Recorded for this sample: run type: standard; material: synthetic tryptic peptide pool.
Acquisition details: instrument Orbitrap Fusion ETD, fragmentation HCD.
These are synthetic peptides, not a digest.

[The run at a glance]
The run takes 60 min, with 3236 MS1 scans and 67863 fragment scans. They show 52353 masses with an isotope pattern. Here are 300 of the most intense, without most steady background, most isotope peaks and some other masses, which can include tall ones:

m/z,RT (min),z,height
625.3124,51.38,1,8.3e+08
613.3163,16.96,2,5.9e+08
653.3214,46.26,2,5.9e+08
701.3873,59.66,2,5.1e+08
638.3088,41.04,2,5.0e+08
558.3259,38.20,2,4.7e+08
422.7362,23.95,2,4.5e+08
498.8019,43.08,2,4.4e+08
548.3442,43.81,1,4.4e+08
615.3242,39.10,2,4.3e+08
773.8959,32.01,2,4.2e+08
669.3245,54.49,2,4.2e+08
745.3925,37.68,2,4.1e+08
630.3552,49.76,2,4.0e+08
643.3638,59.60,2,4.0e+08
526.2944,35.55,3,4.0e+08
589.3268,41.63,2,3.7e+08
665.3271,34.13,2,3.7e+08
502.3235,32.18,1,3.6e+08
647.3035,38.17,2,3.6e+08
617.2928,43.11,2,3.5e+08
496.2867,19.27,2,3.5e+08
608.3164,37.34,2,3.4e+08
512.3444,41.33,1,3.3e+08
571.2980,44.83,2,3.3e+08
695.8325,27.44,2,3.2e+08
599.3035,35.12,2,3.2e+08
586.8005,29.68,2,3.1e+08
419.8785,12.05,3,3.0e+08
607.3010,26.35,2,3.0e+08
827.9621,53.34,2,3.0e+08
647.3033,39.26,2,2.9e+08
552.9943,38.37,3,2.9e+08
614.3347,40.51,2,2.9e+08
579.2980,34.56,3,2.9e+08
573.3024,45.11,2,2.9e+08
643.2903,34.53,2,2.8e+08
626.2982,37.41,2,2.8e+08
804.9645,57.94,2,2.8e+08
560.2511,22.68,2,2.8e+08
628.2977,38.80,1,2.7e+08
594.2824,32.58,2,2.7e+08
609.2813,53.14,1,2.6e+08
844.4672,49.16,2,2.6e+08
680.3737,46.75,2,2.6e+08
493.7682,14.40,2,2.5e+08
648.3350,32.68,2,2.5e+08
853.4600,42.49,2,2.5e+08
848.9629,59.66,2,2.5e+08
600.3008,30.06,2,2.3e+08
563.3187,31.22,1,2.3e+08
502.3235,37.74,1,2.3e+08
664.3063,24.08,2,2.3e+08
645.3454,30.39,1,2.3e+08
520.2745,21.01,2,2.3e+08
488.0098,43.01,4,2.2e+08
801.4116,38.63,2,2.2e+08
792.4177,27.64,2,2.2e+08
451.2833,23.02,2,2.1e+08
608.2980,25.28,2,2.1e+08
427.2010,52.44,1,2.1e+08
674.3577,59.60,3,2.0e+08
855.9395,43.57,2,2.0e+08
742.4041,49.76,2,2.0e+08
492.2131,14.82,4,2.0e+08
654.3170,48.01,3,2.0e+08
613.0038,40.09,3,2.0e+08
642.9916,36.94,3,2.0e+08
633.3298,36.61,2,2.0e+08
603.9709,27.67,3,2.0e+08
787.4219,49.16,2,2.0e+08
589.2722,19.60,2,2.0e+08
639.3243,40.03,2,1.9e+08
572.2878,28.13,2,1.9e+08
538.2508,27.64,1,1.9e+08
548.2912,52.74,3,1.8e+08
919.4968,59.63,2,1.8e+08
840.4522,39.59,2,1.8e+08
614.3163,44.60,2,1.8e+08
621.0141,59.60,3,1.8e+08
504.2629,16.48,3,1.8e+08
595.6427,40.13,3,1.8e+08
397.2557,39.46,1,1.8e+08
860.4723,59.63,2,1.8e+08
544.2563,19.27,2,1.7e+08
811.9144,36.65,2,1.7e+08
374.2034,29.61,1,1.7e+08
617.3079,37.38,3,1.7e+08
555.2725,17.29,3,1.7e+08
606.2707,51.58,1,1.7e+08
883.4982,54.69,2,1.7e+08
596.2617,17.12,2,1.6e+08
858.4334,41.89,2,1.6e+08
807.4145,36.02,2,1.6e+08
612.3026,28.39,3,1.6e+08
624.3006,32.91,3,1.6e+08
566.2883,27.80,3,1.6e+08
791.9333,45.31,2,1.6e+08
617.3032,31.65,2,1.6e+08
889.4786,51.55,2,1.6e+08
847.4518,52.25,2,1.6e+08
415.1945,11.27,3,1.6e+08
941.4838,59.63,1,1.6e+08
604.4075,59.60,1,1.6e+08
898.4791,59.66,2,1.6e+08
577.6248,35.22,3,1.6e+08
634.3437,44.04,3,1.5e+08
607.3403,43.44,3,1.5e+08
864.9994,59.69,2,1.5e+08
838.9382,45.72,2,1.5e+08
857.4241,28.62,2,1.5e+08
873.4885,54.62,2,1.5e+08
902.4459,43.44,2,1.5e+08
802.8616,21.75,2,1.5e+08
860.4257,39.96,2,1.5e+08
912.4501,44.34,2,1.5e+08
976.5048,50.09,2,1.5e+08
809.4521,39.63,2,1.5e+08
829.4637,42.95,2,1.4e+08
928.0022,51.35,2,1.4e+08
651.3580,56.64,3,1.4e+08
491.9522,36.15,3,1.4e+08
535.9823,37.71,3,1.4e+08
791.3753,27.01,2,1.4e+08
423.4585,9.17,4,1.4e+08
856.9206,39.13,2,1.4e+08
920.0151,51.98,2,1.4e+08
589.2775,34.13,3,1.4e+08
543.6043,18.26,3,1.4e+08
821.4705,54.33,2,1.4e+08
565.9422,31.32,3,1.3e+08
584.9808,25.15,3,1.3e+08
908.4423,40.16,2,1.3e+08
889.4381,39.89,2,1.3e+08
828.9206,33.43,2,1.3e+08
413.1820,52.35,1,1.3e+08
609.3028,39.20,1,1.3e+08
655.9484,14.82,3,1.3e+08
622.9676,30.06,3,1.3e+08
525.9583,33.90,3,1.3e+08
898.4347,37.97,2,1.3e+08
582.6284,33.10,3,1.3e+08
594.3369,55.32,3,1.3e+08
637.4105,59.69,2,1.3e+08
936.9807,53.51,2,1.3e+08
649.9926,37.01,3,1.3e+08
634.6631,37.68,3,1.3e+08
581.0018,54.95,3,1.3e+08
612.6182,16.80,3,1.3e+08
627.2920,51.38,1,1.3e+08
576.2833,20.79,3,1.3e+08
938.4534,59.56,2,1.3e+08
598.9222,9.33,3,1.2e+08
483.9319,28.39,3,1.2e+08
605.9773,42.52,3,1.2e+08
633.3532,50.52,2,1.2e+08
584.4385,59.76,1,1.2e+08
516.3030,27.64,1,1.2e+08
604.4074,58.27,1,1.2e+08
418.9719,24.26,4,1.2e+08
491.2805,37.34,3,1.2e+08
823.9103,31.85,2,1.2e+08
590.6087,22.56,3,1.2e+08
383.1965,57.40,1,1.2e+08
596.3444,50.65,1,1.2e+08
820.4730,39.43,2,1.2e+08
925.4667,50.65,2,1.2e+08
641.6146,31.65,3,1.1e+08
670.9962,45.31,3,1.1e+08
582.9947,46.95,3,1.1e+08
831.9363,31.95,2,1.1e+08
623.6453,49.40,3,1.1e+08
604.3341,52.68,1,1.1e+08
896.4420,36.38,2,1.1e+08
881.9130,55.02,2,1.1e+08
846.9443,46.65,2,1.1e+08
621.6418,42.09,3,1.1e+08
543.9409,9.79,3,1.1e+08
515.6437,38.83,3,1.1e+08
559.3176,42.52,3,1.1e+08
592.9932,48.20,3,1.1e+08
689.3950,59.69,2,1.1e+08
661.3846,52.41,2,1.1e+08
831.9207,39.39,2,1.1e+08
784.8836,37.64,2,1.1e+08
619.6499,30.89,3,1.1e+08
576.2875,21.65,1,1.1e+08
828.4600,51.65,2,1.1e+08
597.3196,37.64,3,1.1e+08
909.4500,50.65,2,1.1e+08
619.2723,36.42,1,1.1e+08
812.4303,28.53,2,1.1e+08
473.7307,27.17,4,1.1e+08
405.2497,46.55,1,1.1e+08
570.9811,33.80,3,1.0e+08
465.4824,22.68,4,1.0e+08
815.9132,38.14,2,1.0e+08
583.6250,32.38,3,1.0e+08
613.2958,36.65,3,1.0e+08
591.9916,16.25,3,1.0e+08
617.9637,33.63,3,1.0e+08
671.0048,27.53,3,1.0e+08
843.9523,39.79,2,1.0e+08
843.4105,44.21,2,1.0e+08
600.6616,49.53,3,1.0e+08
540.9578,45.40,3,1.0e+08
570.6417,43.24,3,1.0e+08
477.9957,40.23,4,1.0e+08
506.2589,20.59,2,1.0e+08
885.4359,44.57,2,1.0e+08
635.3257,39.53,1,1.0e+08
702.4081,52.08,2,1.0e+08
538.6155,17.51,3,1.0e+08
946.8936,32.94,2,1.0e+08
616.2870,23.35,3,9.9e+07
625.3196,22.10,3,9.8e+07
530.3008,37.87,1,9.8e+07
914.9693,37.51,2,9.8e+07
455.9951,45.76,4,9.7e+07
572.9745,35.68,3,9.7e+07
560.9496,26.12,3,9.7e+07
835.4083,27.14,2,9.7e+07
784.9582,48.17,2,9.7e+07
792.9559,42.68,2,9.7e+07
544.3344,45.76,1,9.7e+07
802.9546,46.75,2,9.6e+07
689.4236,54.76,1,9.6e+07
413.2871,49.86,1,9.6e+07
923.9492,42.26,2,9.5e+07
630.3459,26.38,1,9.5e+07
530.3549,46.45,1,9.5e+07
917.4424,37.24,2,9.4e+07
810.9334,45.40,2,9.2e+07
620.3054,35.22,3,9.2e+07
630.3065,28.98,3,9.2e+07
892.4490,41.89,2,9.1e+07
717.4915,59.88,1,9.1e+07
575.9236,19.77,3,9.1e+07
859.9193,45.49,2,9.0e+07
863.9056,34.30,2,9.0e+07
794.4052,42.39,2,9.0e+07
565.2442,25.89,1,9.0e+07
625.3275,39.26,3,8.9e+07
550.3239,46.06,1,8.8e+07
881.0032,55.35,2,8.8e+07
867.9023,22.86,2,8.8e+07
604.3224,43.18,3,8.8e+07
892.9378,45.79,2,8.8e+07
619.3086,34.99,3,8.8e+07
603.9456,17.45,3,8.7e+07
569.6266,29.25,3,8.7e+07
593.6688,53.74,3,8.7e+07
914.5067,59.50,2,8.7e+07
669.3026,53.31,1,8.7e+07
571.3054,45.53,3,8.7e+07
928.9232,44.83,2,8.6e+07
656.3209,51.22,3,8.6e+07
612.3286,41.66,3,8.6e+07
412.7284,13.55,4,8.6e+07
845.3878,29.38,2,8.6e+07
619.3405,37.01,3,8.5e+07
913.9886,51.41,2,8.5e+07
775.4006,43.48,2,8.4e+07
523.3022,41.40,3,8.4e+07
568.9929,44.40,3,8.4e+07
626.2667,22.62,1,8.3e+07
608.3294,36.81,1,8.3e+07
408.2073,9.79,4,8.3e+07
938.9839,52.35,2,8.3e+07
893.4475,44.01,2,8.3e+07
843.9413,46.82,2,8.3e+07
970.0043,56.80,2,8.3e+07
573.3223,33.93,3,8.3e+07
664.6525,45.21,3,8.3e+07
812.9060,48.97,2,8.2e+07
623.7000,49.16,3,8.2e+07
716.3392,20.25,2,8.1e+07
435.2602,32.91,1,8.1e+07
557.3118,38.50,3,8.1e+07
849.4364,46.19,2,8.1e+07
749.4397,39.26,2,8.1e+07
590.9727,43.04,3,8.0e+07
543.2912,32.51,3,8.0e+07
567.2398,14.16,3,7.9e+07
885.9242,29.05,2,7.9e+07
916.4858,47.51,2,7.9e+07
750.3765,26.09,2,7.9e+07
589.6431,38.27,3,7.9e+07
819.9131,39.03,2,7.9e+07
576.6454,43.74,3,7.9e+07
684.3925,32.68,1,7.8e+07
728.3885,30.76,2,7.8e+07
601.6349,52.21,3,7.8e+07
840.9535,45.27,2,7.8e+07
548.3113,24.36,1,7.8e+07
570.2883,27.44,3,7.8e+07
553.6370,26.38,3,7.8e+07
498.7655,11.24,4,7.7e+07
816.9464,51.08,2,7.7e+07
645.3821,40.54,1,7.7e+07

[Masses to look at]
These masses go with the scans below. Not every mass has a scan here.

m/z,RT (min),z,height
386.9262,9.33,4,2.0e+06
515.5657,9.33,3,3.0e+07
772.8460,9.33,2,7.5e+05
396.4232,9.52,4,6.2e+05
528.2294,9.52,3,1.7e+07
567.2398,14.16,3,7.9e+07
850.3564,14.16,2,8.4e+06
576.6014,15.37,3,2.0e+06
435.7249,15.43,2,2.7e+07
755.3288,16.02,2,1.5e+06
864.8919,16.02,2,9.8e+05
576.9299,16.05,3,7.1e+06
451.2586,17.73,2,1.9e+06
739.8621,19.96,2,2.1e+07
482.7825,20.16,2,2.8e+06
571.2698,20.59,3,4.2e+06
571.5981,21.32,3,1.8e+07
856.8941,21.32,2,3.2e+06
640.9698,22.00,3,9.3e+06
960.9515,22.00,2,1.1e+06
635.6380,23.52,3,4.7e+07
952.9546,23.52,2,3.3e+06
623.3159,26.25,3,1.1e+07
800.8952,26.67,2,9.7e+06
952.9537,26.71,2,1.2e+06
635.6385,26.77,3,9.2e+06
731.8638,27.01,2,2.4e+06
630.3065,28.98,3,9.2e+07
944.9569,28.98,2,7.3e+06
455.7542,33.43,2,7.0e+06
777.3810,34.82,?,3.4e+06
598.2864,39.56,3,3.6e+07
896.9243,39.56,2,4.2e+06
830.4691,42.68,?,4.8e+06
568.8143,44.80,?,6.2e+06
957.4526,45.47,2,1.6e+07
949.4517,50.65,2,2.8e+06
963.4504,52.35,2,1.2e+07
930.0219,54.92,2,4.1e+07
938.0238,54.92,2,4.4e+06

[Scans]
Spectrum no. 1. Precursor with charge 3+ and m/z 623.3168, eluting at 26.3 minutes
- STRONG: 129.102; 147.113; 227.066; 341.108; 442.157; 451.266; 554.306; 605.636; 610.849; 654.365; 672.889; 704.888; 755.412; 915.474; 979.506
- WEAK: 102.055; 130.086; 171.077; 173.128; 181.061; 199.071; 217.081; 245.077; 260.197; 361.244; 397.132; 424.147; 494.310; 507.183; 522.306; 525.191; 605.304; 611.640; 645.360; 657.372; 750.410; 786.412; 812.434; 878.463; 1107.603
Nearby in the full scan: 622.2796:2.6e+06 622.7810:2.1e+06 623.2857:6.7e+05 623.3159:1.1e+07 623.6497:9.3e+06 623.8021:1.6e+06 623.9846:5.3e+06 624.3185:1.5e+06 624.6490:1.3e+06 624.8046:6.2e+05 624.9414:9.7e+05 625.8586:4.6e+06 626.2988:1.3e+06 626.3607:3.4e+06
Fragment assignments:
147.113  y1
260.197  y2
361.244  y3
750.410  y6
878.463  y7
979.506  y8
1107.603  y9
554.306  y9(2+)
610.849  y10(2+)
654.365  y11(2+)
704.888  y12(2+)
755.412  y13(2+)
812.434  y14(2+)
245.077  b2
129.102  y1-18
130.086  y1-17
522.306  y9-64(2+)
645.360  y11-18(2+)
672.889  y12-64(2+)
227.066  b2-18
341.108  b3-18
442.157  b4-18
102.055  a1
217.081  a2
Sequence: EDNTTSIKTQM[+15.9949]ELTIK
Chance of being right: 99%

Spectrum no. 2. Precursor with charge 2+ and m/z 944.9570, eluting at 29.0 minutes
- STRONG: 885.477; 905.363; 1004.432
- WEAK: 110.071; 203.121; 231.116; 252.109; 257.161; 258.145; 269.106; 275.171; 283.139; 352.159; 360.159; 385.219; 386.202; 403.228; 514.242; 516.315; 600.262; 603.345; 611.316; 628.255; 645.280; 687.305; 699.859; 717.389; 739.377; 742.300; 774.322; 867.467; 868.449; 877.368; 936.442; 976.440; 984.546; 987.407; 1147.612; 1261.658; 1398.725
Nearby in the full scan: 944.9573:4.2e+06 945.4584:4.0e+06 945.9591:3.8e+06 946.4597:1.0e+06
Fragment assignments:
275.171  y2
403.228  y3
516.315  y4
603.345  y5
717.389  y6
885.477  y8
984.546  y9
1147.612  y10
1261.658  y11
699.859  y12(2+)
231.116  b2
360.159  b3
628.255  b5
742.300  b6
905.363  b7
1004.432  b8
687.305  b12(2+)
257.161  y2-18
258.145  y2-17
385.219  y3-18
386.202  y3-17
867.467  y8-18
868.449  y8-17
987.407  b8-17
203.121  a2
600.262  a5
877.368  a7
976.440  a8
936.442  parent-17(2+)
252.109  int HN
269.106  int MH
283.139  int PAN
514.242  int HNYV
611.316  int PANSLQ
110.071  imm(H)
Sequence: MVEMHNYVPANSLQQK
Chance of being right: 99%

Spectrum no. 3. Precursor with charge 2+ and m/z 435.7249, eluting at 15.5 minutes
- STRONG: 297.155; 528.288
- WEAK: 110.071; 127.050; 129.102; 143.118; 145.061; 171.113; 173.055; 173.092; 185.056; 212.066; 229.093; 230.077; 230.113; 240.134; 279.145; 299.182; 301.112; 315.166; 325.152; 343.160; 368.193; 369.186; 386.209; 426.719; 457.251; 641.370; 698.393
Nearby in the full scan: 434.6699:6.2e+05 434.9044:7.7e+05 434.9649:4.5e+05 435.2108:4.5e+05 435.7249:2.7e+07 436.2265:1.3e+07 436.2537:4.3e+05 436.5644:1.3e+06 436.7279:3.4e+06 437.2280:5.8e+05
Fragment assignments:
173.092  y2
230.113  y3
386.209  y4
457.251  y5
528.288  y6
641.370  y7
698.393  y8
173.055  b2
230.077  b3
343.160  b4
369.186  y4-17
212.066  b3-18
325.152  b4-18
145.061  a2
315.166  a4
426.719  parent-18(2+)
143.118  int GI-28
171.113  int GI
299.182  int AAR
Sequence: GDGIAARGPG
Chance of being right: 99%

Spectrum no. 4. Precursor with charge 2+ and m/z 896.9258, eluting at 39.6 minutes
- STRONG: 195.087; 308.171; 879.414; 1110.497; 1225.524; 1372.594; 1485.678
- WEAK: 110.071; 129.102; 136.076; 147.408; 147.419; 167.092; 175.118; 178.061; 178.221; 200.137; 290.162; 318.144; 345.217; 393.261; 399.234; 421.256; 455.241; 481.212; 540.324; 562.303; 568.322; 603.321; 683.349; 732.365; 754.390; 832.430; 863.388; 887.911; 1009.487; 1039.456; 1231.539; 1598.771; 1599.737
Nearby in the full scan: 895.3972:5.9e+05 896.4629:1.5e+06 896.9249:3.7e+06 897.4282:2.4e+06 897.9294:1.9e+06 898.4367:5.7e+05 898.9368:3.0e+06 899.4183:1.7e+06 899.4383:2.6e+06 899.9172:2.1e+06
Fragment assignments:
175.118  y1
603.321  y6
732.365  y7
1039.456  y9
1110.497  y10
1225.524  y11
1372.594  y12
1485.678  y13
1598.771  y14
195.087  b2
308.171  b3
421.256  b4
568.322  b5
683.349  b6
754.390  b7
290.162  b3-18
167.092  a2
393.261  a4
540.324  a5
887.911  parent-18(2+)
110.071  imm(H)
Sequence: GHLIFDAC[+57.0215]FESGNLGR
Chance of being right: 99%

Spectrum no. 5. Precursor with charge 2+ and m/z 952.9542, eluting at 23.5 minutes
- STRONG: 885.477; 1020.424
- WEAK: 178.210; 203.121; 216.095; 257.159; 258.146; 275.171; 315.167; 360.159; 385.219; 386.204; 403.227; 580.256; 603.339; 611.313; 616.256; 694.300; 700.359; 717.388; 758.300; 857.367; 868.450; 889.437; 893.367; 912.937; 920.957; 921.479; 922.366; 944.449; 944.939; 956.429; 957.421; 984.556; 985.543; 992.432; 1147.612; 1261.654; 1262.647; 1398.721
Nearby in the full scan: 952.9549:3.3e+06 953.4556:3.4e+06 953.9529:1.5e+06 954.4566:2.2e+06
Relative to scan 2, this peptide measures about 15.99 Da heavier. Recurring here: scan 2's y2, y3, y5, y6, y8, y9, y10 and y11. Shifted by that mass: scan 2's b6 to 758.300, b8 to 1020.424.
Fragment assignments:
275.171  y2
403.227  y3
603.339  y5
717.388  y6
885.477  y8
984.556  y9
1147.612  y10
1261.654  y11
1398.721  y12
360.159  b3
758.300  b6
1020.424  b8
257.159  y2-18
258.146  y2-17
385.219  y3-18
386.204  y3-17
700.359  y6-17
868.450  y8-17
580.256  b5-64
694.300  b6-64
857.367  b7-64
956.429  b8-64
203.121  a2
992.432  a8
920.957  parent-64(2+)
944.449  parent-17(2+)
315.167  int NSL
611.313  int PANSLQ
944.939  parent-17(2+) 13C
957.421  b8-64 13C
985.543  y9 13C
1262.647  y11 13C
Sequence: MVEM[+15.9949]HNYVPANSLQQK
Chance of being right: 95%

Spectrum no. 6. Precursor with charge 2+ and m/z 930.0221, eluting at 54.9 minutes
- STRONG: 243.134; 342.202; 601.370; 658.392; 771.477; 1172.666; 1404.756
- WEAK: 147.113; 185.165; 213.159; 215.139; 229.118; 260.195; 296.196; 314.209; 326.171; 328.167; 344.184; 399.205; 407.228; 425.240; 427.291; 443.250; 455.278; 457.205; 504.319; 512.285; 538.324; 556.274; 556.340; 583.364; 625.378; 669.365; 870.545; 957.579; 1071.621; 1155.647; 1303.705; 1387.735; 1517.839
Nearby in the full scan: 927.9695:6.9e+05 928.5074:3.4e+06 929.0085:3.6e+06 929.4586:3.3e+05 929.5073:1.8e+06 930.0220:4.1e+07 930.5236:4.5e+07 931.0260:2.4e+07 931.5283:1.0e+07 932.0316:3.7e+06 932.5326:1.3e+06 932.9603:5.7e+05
Fragment assignments:
147.113  y1
260.195  y2
504.319  y4
601.370  y5
658.392  y6
771.477  y7
870.545  y8
957.579  y9
1071.621  y10
1172.666  y11
1303.705  y12
1404.756  y13
1517.839  y14
243.134  b2
342.202  b3
556.340  b5
1155.647  y11-17
1387.735  y13-17
538.324  b5-18
669.365  b6-18
215.139  a2
314.209  a3
185.165  int VL-28
213.159  int VL
229.118  int EV
399.205  int GPPF
443.250  int EVLT
Sequence: LEVLTMTNSVLGPPFLK
Chance of being right: 99%

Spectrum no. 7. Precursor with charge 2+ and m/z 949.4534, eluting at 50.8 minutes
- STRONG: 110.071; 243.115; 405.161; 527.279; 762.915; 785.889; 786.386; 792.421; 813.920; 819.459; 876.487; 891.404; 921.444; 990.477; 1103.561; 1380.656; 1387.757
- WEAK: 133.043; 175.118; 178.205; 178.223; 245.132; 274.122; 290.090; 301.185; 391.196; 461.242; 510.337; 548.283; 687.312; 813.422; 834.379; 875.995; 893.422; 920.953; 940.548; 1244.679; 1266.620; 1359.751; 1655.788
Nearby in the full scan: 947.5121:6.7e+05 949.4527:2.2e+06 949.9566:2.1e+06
Fragment assignments:
301.185  y3
527.279  y5
687.312  y6
834.379  y7
891.404  y8
990.477  y9
1103.561  y10
1266.620  y11
1380.656  y12
245.132  b2
405.161  b3
391.196  int LNY
133.043  imm(C(cam))
Sequence: IMC[+57.0215]LNYLVGFC[+57.0215]PEGPK
Chance of being right: 99%

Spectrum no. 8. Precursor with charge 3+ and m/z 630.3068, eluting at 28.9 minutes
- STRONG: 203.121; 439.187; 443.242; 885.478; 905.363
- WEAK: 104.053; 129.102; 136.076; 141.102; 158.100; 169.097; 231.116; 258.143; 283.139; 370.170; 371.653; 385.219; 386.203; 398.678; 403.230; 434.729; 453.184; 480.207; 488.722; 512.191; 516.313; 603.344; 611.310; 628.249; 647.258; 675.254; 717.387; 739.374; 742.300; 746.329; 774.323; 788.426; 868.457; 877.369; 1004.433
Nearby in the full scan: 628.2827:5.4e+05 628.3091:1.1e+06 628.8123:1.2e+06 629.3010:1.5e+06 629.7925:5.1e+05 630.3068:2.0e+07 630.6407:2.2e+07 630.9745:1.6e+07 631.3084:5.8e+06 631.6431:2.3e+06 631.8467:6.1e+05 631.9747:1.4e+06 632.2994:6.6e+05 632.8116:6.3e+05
The same neutral mass as scan 2, at another charge and at about the same time. The peaks in common include scan 2's b6, b7, b8, y3, y4, y5, y6 and y8.
Fragment assignments:
403.230  y3
516.313  y4
603.344  y5
717.387  y6
788.426  y7
885.478  y8
443.242  y8(2+)
231.116  b2
742.300  b6
371.653  b6(2+)
905.363  b7
453.184  b7(2+)
1004.433  b8
129.102  y1-18
258.143  y2-17
385.219  y3-18
386.203  y3-17
868.457  y8-17
434.729  y8-17(2+)
203.121  a2
877.369  a7
141.102  int PA-28
169.097  int PA
283.139  int PAN
370.170  int PANS
512.191  int EMHN
611.310  int PANSLQ
104.053  imm(M)
136.076  imm(Y)
Sequence: MVEMHNYVPANSLQQK
Chance of being right: 99%

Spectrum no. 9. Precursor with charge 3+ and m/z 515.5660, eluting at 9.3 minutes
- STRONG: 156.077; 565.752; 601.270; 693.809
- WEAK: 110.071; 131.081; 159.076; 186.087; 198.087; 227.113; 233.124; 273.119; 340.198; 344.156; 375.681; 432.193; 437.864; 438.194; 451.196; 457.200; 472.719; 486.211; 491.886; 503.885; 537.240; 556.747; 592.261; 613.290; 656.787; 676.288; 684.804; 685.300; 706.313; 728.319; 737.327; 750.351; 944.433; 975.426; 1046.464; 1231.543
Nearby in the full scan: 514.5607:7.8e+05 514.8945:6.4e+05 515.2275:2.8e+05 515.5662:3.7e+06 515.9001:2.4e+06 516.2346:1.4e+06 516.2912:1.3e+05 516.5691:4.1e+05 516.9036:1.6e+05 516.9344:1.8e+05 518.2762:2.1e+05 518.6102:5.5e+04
Fragment assignments:
156.077  y1
227.113  y2
340.198  y3
613.290  y6
750.351  y7
375.681  y7(2+)
944.433  y9
472.719  y9(2+)
537.240  y10(2+)
565.752  y11(2+)
693.809  y14(2+)
737.327  y15(2+)
491.886  y15(3+)
159.076  b2
344.156  b4
556.747  y11-18(2+)
592.261  y12-18(2+)
656.787  y13-17(2+)
684.804  y14-18(2+)
685.300  y14-17(2+)
728.319  y15-18(2+)
198.087  b3-18
131.081  a2
186.087  int GQ
273.119  int SGQ
110.071  imm(H)
Sequence: ASGQAGEGHHTGDLAH
Chance of being right: 99%

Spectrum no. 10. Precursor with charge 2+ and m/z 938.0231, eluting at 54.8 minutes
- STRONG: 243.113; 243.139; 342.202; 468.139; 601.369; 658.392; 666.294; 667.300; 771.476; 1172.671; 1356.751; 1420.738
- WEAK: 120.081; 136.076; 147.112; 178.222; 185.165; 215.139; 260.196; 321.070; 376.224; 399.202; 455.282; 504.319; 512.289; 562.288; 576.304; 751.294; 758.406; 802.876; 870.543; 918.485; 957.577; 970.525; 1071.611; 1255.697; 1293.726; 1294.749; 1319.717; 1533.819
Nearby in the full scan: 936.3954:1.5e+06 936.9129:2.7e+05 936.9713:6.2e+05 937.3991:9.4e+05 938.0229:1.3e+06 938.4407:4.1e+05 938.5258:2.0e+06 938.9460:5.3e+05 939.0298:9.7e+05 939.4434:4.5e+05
Relative to scan 6, this peptide measures about 16.00 Da heavier. Shared peaks include scan 6's y4, y5, y6, y7, y8, y9, y10 and y11. Shifted by that mass: that scan's y12 to 1319.717, y13 to 1420.738, y14 to 1533.819.
Fragment assignments:
147.112  y1
260.196  y2
504.319  y4
601.369  y5
658.392  y6
771.476  y7
870.543  y8
957.577  y9
1071.611  y10
1172.671  y11
1319.717  y12
1420.738  y13
1533.819  y14
243.139  b2
342.202  b3
455.282  b4
1255.697  y12-64
1356.751  y13-64
758.406  y14-18(2+)
215.139  a2
399.202  int GPPF
120.081  imm(F)
Sequence: LEVLTM[+15.9949]TNSVLGPPFLK
Chance of being right: 99%

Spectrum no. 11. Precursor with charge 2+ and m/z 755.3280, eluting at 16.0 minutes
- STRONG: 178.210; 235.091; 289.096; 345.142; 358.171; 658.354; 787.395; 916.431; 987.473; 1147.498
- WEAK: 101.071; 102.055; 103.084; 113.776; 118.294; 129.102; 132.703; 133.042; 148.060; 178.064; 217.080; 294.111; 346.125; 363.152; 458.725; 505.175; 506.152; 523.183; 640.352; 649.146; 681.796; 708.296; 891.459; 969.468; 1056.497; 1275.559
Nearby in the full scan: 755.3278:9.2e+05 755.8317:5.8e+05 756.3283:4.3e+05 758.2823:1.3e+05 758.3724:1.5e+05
Fragment assignments:
148.060  y1
235.091  y2
363.152  y3
523.183  y4
658.354  b6
787.395  b7
916.431  b8
458.725  b8(2+)
987.473  b9
1147.498  b10
1275.559  b11
681.796  b12(2+)
217.080  y2-18
345.142  y3-18
346.125  y3-17
505.175  y4-18
506.152  y4-17
640.352  b6-18
969.468  b9-18
289.096  int C[+57.0215]Q
101.071  imm(Q)
102.055  imm(E)
133.042  imm(C(cam))
Sequence: KQNSSIEEAC[+57.0215]QSE
Chance of being right: 99%

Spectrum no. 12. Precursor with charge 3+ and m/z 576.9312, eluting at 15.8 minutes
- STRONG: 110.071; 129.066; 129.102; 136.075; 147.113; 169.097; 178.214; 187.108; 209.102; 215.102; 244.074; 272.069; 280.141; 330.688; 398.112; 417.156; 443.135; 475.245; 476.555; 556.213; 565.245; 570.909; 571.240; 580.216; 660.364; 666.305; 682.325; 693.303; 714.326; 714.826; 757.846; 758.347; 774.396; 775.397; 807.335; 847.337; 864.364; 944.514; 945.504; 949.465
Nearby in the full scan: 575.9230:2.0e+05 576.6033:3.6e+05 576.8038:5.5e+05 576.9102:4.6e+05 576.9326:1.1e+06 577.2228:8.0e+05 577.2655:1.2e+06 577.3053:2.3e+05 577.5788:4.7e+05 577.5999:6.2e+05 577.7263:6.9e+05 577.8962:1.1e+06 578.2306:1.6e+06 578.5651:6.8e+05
Fragment assignments:
147.113  y1
475.245  y4
660.364  y6
330.688  y6(2+)
775.397  y7
949.465  y9
714.326  y13(2+)
476.555  y13(3+)
757.846  y14(2+)
215.102  b2
129.102  y1-18
682.325  y13-64(2+)
187.108  a2
136.075  imm(Y)
714.826  y13(2+) 13C
758.347  y14(2+) 13C
Sequence: VDSPM[+15.9949]AYSSN[+0.9840]GKVNDK
Chance of being right: 90%

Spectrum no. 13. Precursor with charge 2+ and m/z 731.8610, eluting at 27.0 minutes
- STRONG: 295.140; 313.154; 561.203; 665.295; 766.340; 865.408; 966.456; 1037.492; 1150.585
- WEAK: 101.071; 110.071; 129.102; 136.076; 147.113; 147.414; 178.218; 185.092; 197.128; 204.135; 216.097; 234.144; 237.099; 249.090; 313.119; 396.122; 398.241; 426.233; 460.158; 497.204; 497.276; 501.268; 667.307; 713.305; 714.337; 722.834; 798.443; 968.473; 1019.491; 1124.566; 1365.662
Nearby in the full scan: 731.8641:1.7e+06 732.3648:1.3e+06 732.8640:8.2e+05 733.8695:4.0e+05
Fragment assignments:
147.113  y1
234.144  y2
665.295  y6
766.340  y7
865.408  y8
966.456  y9
1037.492  y10
1150.585  y11
1365.662  y13
185.092  b2
313.154  b3
426.233  b4
497.276  b5
798.443  b8
129.102  y1-18
1019.491  y10-18
295.140  b3-18
398.241  a4
216.097  int SQ
101.071  imm(Q)
Sequence: PSQIATVTGNMESK
Chance of being right: 99%

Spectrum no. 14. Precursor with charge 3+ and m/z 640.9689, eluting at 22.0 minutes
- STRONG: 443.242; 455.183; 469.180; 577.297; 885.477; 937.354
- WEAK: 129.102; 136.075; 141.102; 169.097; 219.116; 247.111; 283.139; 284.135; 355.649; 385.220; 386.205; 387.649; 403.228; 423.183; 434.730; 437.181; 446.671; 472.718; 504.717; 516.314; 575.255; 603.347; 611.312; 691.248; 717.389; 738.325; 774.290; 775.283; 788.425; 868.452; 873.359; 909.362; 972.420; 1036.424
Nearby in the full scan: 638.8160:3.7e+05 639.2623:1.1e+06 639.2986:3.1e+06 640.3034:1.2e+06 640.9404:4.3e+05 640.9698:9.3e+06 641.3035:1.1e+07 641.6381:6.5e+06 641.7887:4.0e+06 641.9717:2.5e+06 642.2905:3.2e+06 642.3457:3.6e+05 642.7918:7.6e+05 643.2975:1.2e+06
Against scan 5, this peptide measures about 15.99 Da heavier. Recurring here: that scan's y3, y5, y6 and y8. Shifted by that mass: scan 5's b6 to 774.290, b8 to 1036.424.
Fragment assignments:
403.228  y3
516.314  y4
603.347  y5
717.389  y6
788.425  y7
885.477  y8
443.242  y8(2+)
247.111  b2
774.290  b6
387.649  b6(2+)
937.354  b7
469.180  b7(2+)
1036.424  b8
129.102  y1-18
385.220  y3-18
386.205  y3-17
868.452  y8-17
434.730  y8-17(2+)
873.359  b7-64
972.420  b8-64
219.116  a2
909.362  a7
141.102  int PA-28
169.097  int PA
283.139  int PAN
611.312  int PANSLQ
136.075  imm(Y)
775.283  b6 13C
Sequence: M[+15.9949]VEM[+15.9949]HNYVPANSLQQK
Chance of being right: 98%

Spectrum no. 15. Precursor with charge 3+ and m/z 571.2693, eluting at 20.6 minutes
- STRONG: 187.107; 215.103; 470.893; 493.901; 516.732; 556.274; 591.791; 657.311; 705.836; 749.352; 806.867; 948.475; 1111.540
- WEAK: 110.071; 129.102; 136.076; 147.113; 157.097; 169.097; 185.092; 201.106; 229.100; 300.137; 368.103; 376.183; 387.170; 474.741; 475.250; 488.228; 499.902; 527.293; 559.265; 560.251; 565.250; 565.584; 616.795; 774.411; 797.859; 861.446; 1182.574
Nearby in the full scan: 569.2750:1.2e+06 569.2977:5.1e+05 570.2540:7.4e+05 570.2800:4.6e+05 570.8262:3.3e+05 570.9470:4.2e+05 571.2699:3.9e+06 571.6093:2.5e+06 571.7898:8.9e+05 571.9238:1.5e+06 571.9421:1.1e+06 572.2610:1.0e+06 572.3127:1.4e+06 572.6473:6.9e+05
Compared with scan 12, the neutral mass is about 16.99 Da lighter. Shared peaks include scan 12's b2, y1 and y4. Moved by the same mass, divided by the ion's charge: scan 12's y13(2+) to 705.836, y13(3+) to 470.893, y14(2+) to 749.352.
Fragment assignments:
147.113  y1
376.183  y3
475.250  y4
774.411  y7
861.446  y8
948.475  y9
474.741  y9(2+)
1111.540  y10
556.274  y10(2+)
1182.574  y11
591.791  y11(2+)
657.311  y12(2+)
705.836  y13(2+)
470.893  y13(3+)
749.352  y14(2+)
499.902  y14(3+)
806.867  y15(2+)
215.103  b2
129.102  y1-18
797.859  y15-18(2+)
187.107  a2
157.097  int SP-28
185.092  int SP
201.106  int PM-28
229.100  int PM
300.137  int PMA
387.170  int SPMA
136.076  imm(Y)
Sequence: VDSPMAYSSNGKVNDK
Chance of being right: 99%

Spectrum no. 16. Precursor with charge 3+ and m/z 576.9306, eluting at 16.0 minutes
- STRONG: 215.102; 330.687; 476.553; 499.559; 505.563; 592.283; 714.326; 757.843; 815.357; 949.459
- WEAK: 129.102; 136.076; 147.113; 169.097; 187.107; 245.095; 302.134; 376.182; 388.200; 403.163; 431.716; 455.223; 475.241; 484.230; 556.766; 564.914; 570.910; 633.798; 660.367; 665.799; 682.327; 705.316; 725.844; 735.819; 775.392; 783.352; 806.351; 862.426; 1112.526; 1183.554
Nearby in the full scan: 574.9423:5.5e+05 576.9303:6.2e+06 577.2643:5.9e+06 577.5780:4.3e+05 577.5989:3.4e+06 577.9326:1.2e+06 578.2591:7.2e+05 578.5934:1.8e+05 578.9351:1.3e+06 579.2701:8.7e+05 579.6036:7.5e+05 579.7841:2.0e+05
The same precursor as scan 12 and at about the same time. The peaks in common include scan 12's y1, y6, y6(2+), y7, y9, y13(2+), y13(3+) and y14(2+).
Fragment assignments:
147.113  y1
376.182  y3
660.367  y6
330.687  y6(2+)
775.392  y7
388.200  y7(2+)
862.426  y8
431.716  y8(2+)
949.459  y9
1112.526  y10
556.766  y10(2+)
1183.554  y11
592.283  y11(2+)
665.799  y12(2+)
714.326  y13(2+)
476.553  y13(3+)
757.843  y14(2+)
505.563  y14(3+)
815.357  y15(2+)
215.102  b2
302.134  b3
129.102  y1-18
633.798  y12-64(2+)
682.327  y13-64(2+)
705.316  y13-18(2+)
725.844  y14-64(2+)
783.352  y15-64(2+)
806.351  y15-18(2+)
187.107  a2
245.095  int PM[+15.9949]
403.163  int SPM[+15.9949]A
136.076  imm(Y)
Sequence: VDSPM[+15.9949]AYSSN[+0.9840]GKVNDK
Chance of being right: 99%

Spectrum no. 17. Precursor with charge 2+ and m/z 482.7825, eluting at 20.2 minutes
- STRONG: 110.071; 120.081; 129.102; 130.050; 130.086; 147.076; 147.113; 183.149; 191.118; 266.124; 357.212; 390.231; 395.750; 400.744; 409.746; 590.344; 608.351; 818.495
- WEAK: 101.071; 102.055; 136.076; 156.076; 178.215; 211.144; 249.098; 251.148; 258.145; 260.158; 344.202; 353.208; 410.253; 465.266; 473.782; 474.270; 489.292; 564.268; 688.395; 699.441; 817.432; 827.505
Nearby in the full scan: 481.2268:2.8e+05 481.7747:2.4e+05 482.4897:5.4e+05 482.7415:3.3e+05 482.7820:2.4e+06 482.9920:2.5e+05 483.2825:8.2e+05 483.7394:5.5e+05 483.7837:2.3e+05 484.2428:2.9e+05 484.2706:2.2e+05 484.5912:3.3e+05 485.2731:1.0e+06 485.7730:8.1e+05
Fragment assignments:
147.076  y1
260.158  y2
357.212  y3
699.441  y6
827.505  y7
266.124  b2
608.351  b5
353.208  b6(2+)
818.495  b7
409.746  b7(2+)
130.050  y1-17
249.098  b2-17
489.292  b4-18
590.344  b5-18
344.202  b6-18(2+)
400.744  b7-18(2+)
473.782  parent-18(2+)
474.270  parent-17(2+)
183.149  int PL-28
211.144  int PL
101.071  imm(Q)
110.071  imm(H)
410.253  b7(2+) 13C
Sequence: HQKLTPLQ
Chance of being right: 99%

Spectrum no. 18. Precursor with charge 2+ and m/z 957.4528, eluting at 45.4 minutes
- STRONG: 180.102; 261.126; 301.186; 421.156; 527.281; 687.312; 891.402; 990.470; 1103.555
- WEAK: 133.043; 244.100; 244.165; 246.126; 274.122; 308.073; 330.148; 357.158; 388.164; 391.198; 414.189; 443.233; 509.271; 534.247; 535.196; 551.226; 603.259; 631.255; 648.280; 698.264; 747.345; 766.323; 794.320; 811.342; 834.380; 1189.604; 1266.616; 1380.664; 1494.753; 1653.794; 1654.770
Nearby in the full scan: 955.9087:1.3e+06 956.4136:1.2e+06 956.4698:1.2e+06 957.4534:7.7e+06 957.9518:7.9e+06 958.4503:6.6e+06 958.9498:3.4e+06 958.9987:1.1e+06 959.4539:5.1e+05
Compared with scan 7, this peptide measures about 16.00 Da heavier. The peaks in common include scan 7's y5, y6, y7, y8, y9, y10, y11 and y12. Shifted by that mass: that scan's b2 to 261.126, b3 to 421.156.
Fragment assignments:
244.165  y2
301.186  y3
527.281  y5
687.312  y6
834.380  y7
891.402  y8
990.470  y9
1103.555  y10
1266.616  y11
1380.664  y12
261.126  b2
421.156  b3
648.280  b5
811.342  b6
509.271  y5-18
357.158  b3-64
631.255  b5-17
747.345  b6-64
794.320  b6-17
246.126  int C[+57.0215]L-28
274.122  int C[+57.0215]L
308.073  int M[+15.9949]C[+57.0215]
388.164  int C[+57.0215]LN
391.198  int LNY
535.196  int M[+15.9949]C[+57.0215]LN
551.226  int C[+57.0215]LNY
133.043  imm(C(cam))
Sequence: IM[+15.9949]C[+57.0215]LNYLVGFC[+57.0215]PEGPK
Chance of being right: 99%

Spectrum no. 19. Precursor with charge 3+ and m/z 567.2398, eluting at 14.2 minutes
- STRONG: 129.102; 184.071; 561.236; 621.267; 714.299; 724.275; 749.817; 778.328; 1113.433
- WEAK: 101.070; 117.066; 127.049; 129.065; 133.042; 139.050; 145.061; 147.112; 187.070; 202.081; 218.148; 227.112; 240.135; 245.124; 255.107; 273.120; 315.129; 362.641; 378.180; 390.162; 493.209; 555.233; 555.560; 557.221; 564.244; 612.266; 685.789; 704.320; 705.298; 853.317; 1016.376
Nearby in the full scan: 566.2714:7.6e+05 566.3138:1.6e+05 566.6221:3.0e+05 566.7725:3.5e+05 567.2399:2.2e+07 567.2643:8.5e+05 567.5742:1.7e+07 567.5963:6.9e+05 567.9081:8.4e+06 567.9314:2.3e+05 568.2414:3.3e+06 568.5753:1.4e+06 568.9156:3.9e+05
Fragment assignments:
147.112  y1
218.148  y2
378.180  y3
493.209  y4
564.244  y5
724.275  y6
362.641  y6(2+)
853.317  y7
1016.376  y8
1113.433  y9
557.221  y9(2+)
621.267  y10(2+)
685.789  y11(2+)
714.299  y12(2+)
749.817  y13(2+)
778.328  y14(2+)
145.061  b2
202.081  b3
273.120  b4
129.102  y1-18
612.266  y10-18(2+)
705.298  y12-18(2+)
127.049  b2-18
184.071  b3-18
255.107  b4-18
117.066  a2
245.124  a4
561.236  parent-18(3+)
101.070  int GA-28
129.065  int GA
187.070  int GE
315.129  int GAGE
390.162  int PYE
133.042  imm(C(cam))
Sequence: GSGAGEKPYEC[+57.0215]ADC[+57.0215]AK
Chance of being right: 99%

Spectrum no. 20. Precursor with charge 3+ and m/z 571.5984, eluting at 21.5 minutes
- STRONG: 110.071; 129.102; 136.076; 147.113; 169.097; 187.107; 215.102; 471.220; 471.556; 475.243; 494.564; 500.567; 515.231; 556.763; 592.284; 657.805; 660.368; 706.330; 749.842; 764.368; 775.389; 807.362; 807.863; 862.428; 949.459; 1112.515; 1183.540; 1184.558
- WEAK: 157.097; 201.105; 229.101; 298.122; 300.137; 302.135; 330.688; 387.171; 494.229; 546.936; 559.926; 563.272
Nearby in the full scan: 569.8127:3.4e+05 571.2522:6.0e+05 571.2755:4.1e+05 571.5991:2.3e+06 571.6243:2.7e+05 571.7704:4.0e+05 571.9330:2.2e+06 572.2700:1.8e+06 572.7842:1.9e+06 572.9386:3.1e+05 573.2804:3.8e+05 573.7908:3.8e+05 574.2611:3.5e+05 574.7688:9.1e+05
Compared with scan 15, the neutral mass is about 0.99 Da heavier. Recurring here: scan 15's b2, y1 and y4. Moved by the same mass, divided by the ion's charge: scan 15's y7 to 775.389, y8 to 862.428, y9 to 949.459, y10 to 1112.515, y10(2+) to 556.763.
Fragment assignments:
147.113  y1
475.243  y4
660.368  y6
330.688  y6(2+)
775.389  y7
862.428  y8
949.459  y9
1112.515  y10
556.763  y10(2+)
592.284  y11(2+)
657.805  y12(2+)
706.330  y13(2+)
471.220  y13(3+)
749.842  y14(2+)
807.362  y15(2+)
215.102  b2
302.135  b3
129.102  y1-18
187.107  a2
201.105  int PM-28
229.101  int PM
300.137  int PMA
387.171  int SPMA
136.076  imm(Y)
471.556  y13(3+) 13C
807.863  y15(2+) 13C
Sequence: VDSPMAYSSN[+0.9840]GKVNDK
Chance of being right: 99%

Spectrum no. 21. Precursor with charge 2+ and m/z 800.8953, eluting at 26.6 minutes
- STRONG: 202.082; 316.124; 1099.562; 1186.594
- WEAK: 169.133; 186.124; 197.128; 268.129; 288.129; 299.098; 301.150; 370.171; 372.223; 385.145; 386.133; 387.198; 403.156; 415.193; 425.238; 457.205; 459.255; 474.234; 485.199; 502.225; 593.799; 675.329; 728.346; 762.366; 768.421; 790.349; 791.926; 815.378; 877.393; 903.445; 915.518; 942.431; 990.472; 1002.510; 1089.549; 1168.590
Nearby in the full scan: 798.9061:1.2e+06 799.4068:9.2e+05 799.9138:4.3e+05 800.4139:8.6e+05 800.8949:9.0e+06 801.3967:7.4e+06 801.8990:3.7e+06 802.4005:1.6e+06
Fragment assignments:
372.223  y3
459.255  y4
675.329  y6
762.366  y7
877.393  y8
990.472  y9
1089.549  y10
1186.594  y11
593.799  y11(2+)
202.082  b2
316.124  b3
415.193  b4
1168.590  y11-18
299.098  b3-17
288.129  a3
387.198  a4
169.133  int VP-28
197.128  int VP
301.150  int SNV
425.238  int PVLD
Sequence: NSNVPVLDSSESPQK
Chance of being right: 99%

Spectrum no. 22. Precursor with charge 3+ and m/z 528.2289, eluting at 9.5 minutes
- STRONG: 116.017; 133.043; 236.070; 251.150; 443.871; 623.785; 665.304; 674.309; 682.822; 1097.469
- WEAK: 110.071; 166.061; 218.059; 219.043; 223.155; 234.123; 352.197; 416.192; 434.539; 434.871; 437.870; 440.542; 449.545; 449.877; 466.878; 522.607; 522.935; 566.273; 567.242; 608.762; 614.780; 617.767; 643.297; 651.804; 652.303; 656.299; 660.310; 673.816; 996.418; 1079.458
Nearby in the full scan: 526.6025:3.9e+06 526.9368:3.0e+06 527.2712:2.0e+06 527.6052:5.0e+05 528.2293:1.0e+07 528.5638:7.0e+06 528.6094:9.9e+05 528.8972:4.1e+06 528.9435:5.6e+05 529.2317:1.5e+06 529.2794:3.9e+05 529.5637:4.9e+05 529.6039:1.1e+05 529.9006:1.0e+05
Fragment assignments:
236.070  y2
251.150  b2
352.197  b3
566.273  b10(2+)
623.785  b11(2+)
674.309  b12(2+)
218.059  y2-18
614.780  b11-18(2+)
665.304  b12-18(2+)
223.155  a2
110.071  imm(H)
133.043  imm(C(cam))
Sequence: IHTGEKPHAC[+57.0215]DTC[+57.0215]G
Chance of being right: 90%

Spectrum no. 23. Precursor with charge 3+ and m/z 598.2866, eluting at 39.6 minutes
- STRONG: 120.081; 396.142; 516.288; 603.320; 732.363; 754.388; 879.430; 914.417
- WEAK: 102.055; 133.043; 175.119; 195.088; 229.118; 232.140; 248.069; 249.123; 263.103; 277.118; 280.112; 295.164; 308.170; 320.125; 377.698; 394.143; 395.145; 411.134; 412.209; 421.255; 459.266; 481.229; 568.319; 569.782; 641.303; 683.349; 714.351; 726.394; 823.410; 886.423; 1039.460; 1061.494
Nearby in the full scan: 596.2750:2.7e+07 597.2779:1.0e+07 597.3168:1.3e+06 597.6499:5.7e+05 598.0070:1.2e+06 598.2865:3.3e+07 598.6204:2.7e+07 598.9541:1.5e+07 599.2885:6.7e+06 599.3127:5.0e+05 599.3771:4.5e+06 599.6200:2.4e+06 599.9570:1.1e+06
The same neutral mass as scan 4, at another charge and at about the same time. Recurring here: scan 4's b4, b5, b6, b7, y1, y6, y7 and y9.
Fragment assignments:
175.119  y1
232.140  y2
459.266  y4
516.288  y5
603.320  y6
732.363  y7
879.430  y8
1039.460  y9
195.088  b2
308.170  b3
421.255  b4
568.319  b5
683.349  b6
754.388  b7
377.698  b7(2+)
914.417  b8
1061.494  b9
714.351  y7-18
726.394  a7
886.423  a8
249.123  int FE-28
263.103  int FD
277.118  int FE
102.055  imm(E)
120.081  imm(F)
133.043  imm(C(cam))
Sequence: GHLIFDAC[+57.0215]FESGNLGR
Chance of being right: 99%

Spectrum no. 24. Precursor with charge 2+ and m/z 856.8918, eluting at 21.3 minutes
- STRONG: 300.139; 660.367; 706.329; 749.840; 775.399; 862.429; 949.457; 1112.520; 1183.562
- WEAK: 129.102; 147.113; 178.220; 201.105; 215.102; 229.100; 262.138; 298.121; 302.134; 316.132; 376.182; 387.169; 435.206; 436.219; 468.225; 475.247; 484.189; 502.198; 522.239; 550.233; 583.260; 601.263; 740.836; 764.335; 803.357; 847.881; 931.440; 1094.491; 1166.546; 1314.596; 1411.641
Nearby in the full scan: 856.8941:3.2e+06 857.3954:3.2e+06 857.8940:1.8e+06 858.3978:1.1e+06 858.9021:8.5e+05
The same neutral mass as scan 20, at another charge and at about the same time. Recurring here: that scan's y4, y6, y7, y8, y9, y10, y13(2+) and y14(2+).
Fragment assignments:
147.113  y1
262.138  y2
376.182  y3
475.247  y4
660.367  y6
775.399  y7
862.429  y8
949.457  y9
1112.520  y10
1183.562  y11
1314.596  y12
1411.641  y13
706.329  y13(2+)
749.840  y14(2+)
215.102  b2
302.134  b3
601.263  b6
764.335  b7
129.102  y1-18
931.440  y9-18
740.836  y14-18(2+)
583.260  b6-18
847.881  parent-18(2+)
201.105  int PM-28
229.100  int PM
298.121  int SPM-18
300.139  int PMA
316.132  int SPM
387.169  int SPMA
550.233  int PMAYS
Sequence: VDSPMAYSSN[+0.9840]GKVNDK
Chance of being right: 99%

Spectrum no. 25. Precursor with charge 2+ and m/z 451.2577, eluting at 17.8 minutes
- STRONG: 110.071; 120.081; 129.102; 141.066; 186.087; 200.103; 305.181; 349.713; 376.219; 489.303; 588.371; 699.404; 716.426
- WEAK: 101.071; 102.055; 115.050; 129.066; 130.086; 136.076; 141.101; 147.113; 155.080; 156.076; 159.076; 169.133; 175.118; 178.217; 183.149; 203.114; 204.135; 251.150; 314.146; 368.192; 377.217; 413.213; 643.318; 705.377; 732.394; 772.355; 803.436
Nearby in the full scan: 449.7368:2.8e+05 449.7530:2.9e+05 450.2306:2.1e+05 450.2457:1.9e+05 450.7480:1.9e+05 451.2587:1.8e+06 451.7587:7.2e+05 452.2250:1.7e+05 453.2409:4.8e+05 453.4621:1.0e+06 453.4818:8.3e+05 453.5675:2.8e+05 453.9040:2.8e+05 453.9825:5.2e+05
Fragment assignments:
147.113  y1
204.135  y2
305.181  y3
376.219  y4
489.303  y5
588.371  y6
716.426  y7
115.050  b2
186.087  b3
314.146  b4
413.213  b5
129.102  y1-18
130.086  y1-17
699.404  y7-17
349.713  y7-18(2+)
129.066  int GA
141.066  int TG-18
159.076  int TG
200.103  int AQ
101.071  imm(Q)
377.217  y4 13C
Sequence: GGAQVLATGK
Chance of being right: 99%

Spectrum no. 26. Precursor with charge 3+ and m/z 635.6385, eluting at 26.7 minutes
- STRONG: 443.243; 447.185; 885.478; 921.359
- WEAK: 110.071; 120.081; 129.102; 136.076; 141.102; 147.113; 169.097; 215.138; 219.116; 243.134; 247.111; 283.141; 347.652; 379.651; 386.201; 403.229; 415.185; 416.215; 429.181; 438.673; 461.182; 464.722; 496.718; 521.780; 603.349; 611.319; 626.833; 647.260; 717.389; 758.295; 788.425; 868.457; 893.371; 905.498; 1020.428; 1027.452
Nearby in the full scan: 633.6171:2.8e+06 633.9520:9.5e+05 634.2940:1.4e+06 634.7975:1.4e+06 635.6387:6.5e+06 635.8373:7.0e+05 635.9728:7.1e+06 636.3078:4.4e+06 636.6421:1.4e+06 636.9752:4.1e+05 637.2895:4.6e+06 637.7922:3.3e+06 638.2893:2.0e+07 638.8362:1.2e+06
The same neutral mass as scan 5, at another charge, but 3 min later. A modification may sit on another residue here, which would move the fragments between the two sites. Recurring here: scan 5's b6, b8, y3, y5, y6 and y8.
Fragment assignments:
147.113  y1
403.229  y3
603.349  y5
717.389  y6
788.425  y7
885.478  y8
443.243  y8(2+)
247.111  b2
758.295  b6
379.651  b6(2+)
921.359  b7
461.182  b7(2+)
1020.428  b8
129.102  y1-18
386.201  y3-17
868.457  y8-17
219.116  a2
893.371  a7
141.102  int PA-28
169.097  int PA
283.141  int PAN
611.319  int PANSLQ
110.071  imm(H)
136.076  imm(Y)
Sequence: M[+15.9949]VEMHNYVPANSLQQK
Chance of being right: 90%
Lower-ranked matches: MVEM[+15.9949]HNYVPANSLQQK - 10%

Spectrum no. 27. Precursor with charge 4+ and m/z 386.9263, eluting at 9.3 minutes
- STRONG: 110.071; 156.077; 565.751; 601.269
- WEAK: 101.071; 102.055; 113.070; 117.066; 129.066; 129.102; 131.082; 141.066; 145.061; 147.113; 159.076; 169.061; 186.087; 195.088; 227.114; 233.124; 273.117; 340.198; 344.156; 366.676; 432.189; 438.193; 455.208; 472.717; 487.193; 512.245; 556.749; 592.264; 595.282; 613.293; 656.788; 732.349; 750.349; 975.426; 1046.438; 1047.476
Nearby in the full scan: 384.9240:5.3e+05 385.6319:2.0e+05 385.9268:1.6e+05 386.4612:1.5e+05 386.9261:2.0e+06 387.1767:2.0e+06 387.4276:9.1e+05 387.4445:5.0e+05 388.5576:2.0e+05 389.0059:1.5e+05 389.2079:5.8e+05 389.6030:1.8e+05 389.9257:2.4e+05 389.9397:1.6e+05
Same neutral mass as scan 9, in a different charge state and at about the same time. Recurring here: scan 9's b4, y1, y2, y3, y6, y7, y9(2+) and y11(2+).
Fragment assignments:
156.077  y1
227.114  y2
340.198  y3
512.245  y5
613.293  y6
750.349  y7
472.717  y9(2+)
565.751  y11(2+)
159.076  b2
344.156  b4
595.282  y6-18
366.676  y7-18(2+)
556.749  y11-18(2+)
592.264  y12-18(2+)
656.788  y13-17(2+)
141.066  b2-18
131.082  a2
117.066  int SG-28
129.066  int AG
145.061  int SG
186.087  int GQ
195.088  int GH
273.117  int SGQ
101.071  imm(Q)
102.055  imm(E)
110.071  imm(H)
Sequence: ASGQAGEGHHTGDLAH
Chance of being right: 99%

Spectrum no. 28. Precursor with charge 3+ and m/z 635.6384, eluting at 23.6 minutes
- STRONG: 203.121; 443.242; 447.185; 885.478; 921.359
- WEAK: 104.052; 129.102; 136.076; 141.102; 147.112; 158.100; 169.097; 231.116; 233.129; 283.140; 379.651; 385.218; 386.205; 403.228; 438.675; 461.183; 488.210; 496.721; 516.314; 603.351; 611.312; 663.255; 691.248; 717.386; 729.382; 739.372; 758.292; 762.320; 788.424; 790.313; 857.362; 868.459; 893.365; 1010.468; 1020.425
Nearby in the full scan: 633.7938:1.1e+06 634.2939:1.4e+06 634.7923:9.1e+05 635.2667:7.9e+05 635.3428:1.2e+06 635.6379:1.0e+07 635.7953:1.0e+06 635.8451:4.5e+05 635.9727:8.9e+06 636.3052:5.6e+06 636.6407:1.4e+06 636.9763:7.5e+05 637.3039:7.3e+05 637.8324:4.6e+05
Same precursor as scan 26, but 3 min earlier. A modification may sit on another residue here, which would move the fragments between the two sites. The peaks in common include that scan's b8, y1, y3, y5, y6, y7, y8 and y8(2+).
Fragment assignments:
147.112  y1
403.228  y3
516.314  y4
603.351  y5
717.386  y6
788.424  y7
885.478  y8
443.242  y8(2+)
231.116  b2
758.292  b6
379.651  b6(2+)
921.359  b7
461.183  b7(2+)
1020.425  b8
129.102  y1-18
385.218  y3-18
386.205  y3-17
857.362  b7-64
203.121  a2
893.365  a7
141.102  int PA-28
169.097  int PA
283.140  int PAN
611.312  int PANSLQ
104.052  imm(M)
136.076  imm(Y)
Sequence: MVEM[+15.9949]HNYVPANSLQQK
Chance of being right: 85%
Lower-ranked matches: M[+15.9949]VEMHNYVPANSLQQK - 10%

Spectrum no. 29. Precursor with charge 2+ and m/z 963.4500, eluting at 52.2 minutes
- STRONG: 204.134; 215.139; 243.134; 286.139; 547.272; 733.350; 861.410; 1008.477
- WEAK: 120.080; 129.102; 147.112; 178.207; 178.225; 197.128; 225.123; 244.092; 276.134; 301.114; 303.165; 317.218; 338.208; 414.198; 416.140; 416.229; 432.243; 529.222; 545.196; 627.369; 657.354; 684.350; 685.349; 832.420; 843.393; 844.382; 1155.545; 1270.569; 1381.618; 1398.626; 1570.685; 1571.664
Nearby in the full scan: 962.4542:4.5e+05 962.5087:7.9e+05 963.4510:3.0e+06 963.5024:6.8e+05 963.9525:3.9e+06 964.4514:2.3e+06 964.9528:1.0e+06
Fragment assignments:
147.112  y1
204.134  y2
317.218  y3
432.243  y4
547.272  y5
733.350  y6
861.410  y7
1008.477  y8
1155.545  y9
1270.569  y10
1398.626  y11
1570.685  y13
243.134  b2
129.102  y1-18
843.393  y7-18
844.382  y7-17
1381.618  y11-17
225.123  b2-18
338.208  b3-18
215.139  a2
244.092  int DQ
276.134  int FQ
286.139  int LGD
301.114  int GDQ
414.198  int LGDQ
416.140  int GDQD
545.196  int QWDD
120.080  imm(F)
1571.664  y13 13C
Sequence: EILGDQDFFQWDDLGK
Chance of being right: 99%

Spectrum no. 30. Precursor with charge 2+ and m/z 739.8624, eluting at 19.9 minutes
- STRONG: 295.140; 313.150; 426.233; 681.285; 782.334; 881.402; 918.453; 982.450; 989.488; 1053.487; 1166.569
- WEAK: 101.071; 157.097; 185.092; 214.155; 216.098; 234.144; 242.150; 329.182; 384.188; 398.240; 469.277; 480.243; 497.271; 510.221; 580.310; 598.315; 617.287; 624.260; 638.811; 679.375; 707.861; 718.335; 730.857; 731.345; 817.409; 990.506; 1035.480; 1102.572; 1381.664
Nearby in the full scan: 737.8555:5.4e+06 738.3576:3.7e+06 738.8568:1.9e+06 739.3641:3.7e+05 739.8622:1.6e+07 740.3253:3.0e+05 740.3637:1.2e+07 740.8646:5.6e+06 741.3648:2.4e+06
Relative to scan 13, this peptide measures about 16.00 Da heavier. Recurring here: that scan's b2, b3, b4, b5 and y2. Shifted by that mass: scan 13's y6 to 681.285, y7 to 782.334, y8 to 881.402, y9 to 982.450, y10 to 1053.487.
Fragment assignments:
234.144  y2
510.221  y4
624.260  y5
681.285  y6
782.334  y7
881.402  y8
982.450  y9
1053.487  y10
1166.569  y11
1381.664  y13
185.092  b2
313.150  b3
426.233  b4
497.271  b5
598.315  b6
617.287  y6-64
718.335  y7-64
817.409  y8-64
918.453  y9-64
989.488  y10-64
1035.480  y10-18
1102.572  y11-64
638.811  y12-18(2+)
295.140  b3-18
480.243  b5-17
580.310  b6-18
679.375  b7-18
157.097  a2
398.240  a4
469.277  a5
707.861  parent-64(2+)
730.857  parent-18(2+)
731.345  parent-17(2+)
214.155  int QI-28
216.098  int SQ
242.150  int QI
329.182  int SQI
101.071  imm(Q)
990.506  y10-64 13C
Sequence: PSQIATVTGNM[+15.9949]ESK
Chance of being right: 99%

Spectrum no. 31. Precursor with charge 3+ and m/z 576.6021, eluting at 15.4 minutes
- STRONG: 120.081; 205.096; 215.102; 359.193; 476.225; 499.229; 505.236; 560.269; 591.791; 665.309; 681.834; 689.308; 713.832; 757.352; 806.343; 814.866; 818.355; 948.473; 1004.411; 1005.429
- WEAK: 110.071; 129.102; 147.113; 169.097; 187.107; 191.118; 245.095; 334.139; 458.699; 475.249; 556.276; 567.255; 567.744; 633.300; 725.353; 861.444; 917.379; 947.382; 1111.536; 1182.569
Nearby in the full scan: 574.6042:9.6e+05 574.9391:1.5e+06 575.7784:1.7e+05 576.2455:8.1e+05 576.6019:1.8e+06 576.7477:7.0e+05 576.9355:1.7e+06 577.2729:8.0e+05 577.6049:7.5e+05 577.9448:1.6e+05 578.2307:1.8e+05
Against scan 16, the neutral mass is about 0.99 Da lighter. The peaks in common include that scan's b2 and y1. Moved by the same mass, divided by the ion's charge: that scan's y8 to 861.444, y9 to 948.473, y10 to 1111.536, y10(2+) to 556.276, y11 to 1182.569.
Fragment assignments:
147.113  y1
475.249  y4
861.444  y8
948.473  y9
1111.536  y10
556.276  y10(2+)
1182.569  y11
591.791  y11(2+)
665.309  y12(2+)
713.832  y13(2+)
476.225  y13(3+)
757.352  y14(2+)
505.236  y14(3+)
814.866  y15(2+)
215.102  b2
129.102  y1-18
633.300  y12-64(2+)
681.834  y13-64(2+)
725.353  y14-64(2+)
806.343  y15-17(2+)
187.107  a2
245.095  int PM[+15.9949]
Sequence: VDSPM[+15.9949]AYSSNGKVNDK
Chance of being right: 99%

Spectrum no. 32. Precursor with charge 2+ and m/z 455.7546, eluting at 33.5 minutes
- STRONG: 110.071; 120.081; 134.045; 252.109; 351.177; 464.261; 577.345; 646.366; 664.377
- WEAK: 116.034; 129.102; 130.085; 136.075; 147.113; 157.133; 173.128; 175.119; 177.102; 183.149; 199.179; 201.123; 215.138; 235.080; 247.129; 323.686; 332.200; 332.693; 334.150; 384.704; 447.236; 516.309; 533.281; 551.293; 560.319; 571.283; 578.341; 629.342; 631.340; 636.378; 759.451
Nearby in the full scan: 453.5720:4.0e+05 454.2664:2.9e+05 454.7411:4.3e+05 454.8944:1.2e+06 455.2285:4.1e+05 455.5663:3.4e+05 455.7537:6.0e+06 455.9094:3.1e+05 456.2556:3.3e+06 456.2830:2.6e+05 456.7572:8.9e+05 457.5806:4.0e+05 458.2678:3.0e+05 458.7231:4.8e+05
Fragment assignments:
134.045  y1
247.129  y2
252.109  b2
351.177  b3
464.261  b4
577.345  b5
664.377  b6
332.693  b6(2+)
116.034  y1-18
235.080  b2-17
646.366  b6-18
323.686  b6-18(2+)
759.451  b7-18
636.378  a6
173.128  int IS-28
201.123  int IS
110.071  imm(H)
578.341  b5 13C
Sequence: NHVIISID
Chance of being right: 99%

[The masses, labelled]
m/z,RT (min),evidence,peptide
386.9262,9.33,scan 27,ASGQAGEGHHTGDLAH
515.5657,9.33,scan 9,ASGQAGEGHHTGDLAH
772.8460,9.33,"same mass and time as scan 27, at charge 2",ASGQAGEGHHTGDLAH
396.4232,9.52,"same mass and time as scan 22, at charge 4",IHTGEKPHAC[+57.0215]DTC[+57.0215]G
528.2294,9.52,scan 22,IHTGEKPHAC[+57.0215]DTC[+57.0215]G
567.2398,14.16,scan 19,GSGAGEKPYEC[+57.0215]ADC[+57.0215]AK
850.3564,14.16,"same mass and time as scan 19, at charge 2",GSGAGEKPYEC[+57.0215]ADC[+57.0215]AK
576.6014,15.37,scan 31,VDSPM[+15.9949]AYSSNGKVNDK
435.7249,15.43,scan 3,GDGIAARGPG
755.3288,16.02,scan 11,KQNSSIEEAC[+57.0215]QSE
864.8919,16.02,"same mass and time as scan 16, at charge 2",VDSPM[+15.9949]AYSSN[+0.9840]GKVNDK
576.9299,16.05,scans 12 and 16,VDSPM[+15.9949]AYSSN[+0.9840]GKVNDK
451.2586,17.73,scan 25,GGAQVLATGK
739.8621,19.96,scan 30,PSQIATVTGNM[+15.9949]ESK
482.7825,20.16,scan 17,HQKLTPLQ
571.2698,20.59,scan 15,VDSPMAYSSNGKVNDK
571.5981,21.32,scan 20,VDSPMAYSSN[+0.9840]GKVNDK
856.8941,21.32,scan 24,VDSPMAYSSN[+0.9840]GKVNDK
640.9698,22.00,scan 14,M[+15.9949]VEM[+15.9949]HNYVPANSLQQK
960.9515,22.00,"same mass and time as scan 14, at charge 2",M[+15.9949]VEM[+15.9949]HNYVPANSLQQK
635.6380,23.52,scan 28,MVEM[+15.9949]HNYVPANSLQQK (site uncertain)
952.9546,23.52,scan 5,MVEM[+15.9949]HNYVPANSLQQK
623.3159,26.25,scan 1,EDNTTSIKTQM[+15.9949]ELTIK
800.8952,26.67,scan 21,NSNVPVLDSSESPQK
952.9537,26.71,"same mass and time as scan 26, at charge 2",M[+15.9949]VEMHNYVPANSLQQK (site uncertain)
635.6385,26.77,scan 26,M[+15.9949]VEMHNYVPANSLQQK (site uncertain)
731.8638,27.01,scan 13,PSQIATVTGNMESK
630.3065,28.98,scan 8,MVEMHNYVPANSLQQK
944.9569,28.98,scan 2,MVEMHNYVPANSLQQK
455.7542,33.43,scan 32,NHVIISID
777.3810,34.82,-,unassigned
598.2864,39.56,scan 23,GHLIFDAC[+57.0215]FESGNLGR
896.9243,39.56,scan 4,GHLIFDAC[+57.0215]FESGNLGR
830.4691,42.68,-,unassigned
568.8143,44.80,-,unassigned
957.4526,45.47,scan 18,IM[+15.9949]C[+57.0215]LNYLVGFC[+57.0215]PEGPK
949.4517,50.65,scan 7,IMC[+57.0215]LNYLVGFC[+57.0215]PEGPK
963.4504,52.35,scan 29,EILGDQDFFQWDDLGK
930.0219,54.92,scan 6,LEVLTMTNSVLGPPFLK
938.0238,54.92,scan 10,LEVLTM[+15.9949]TNSVLGPPFLK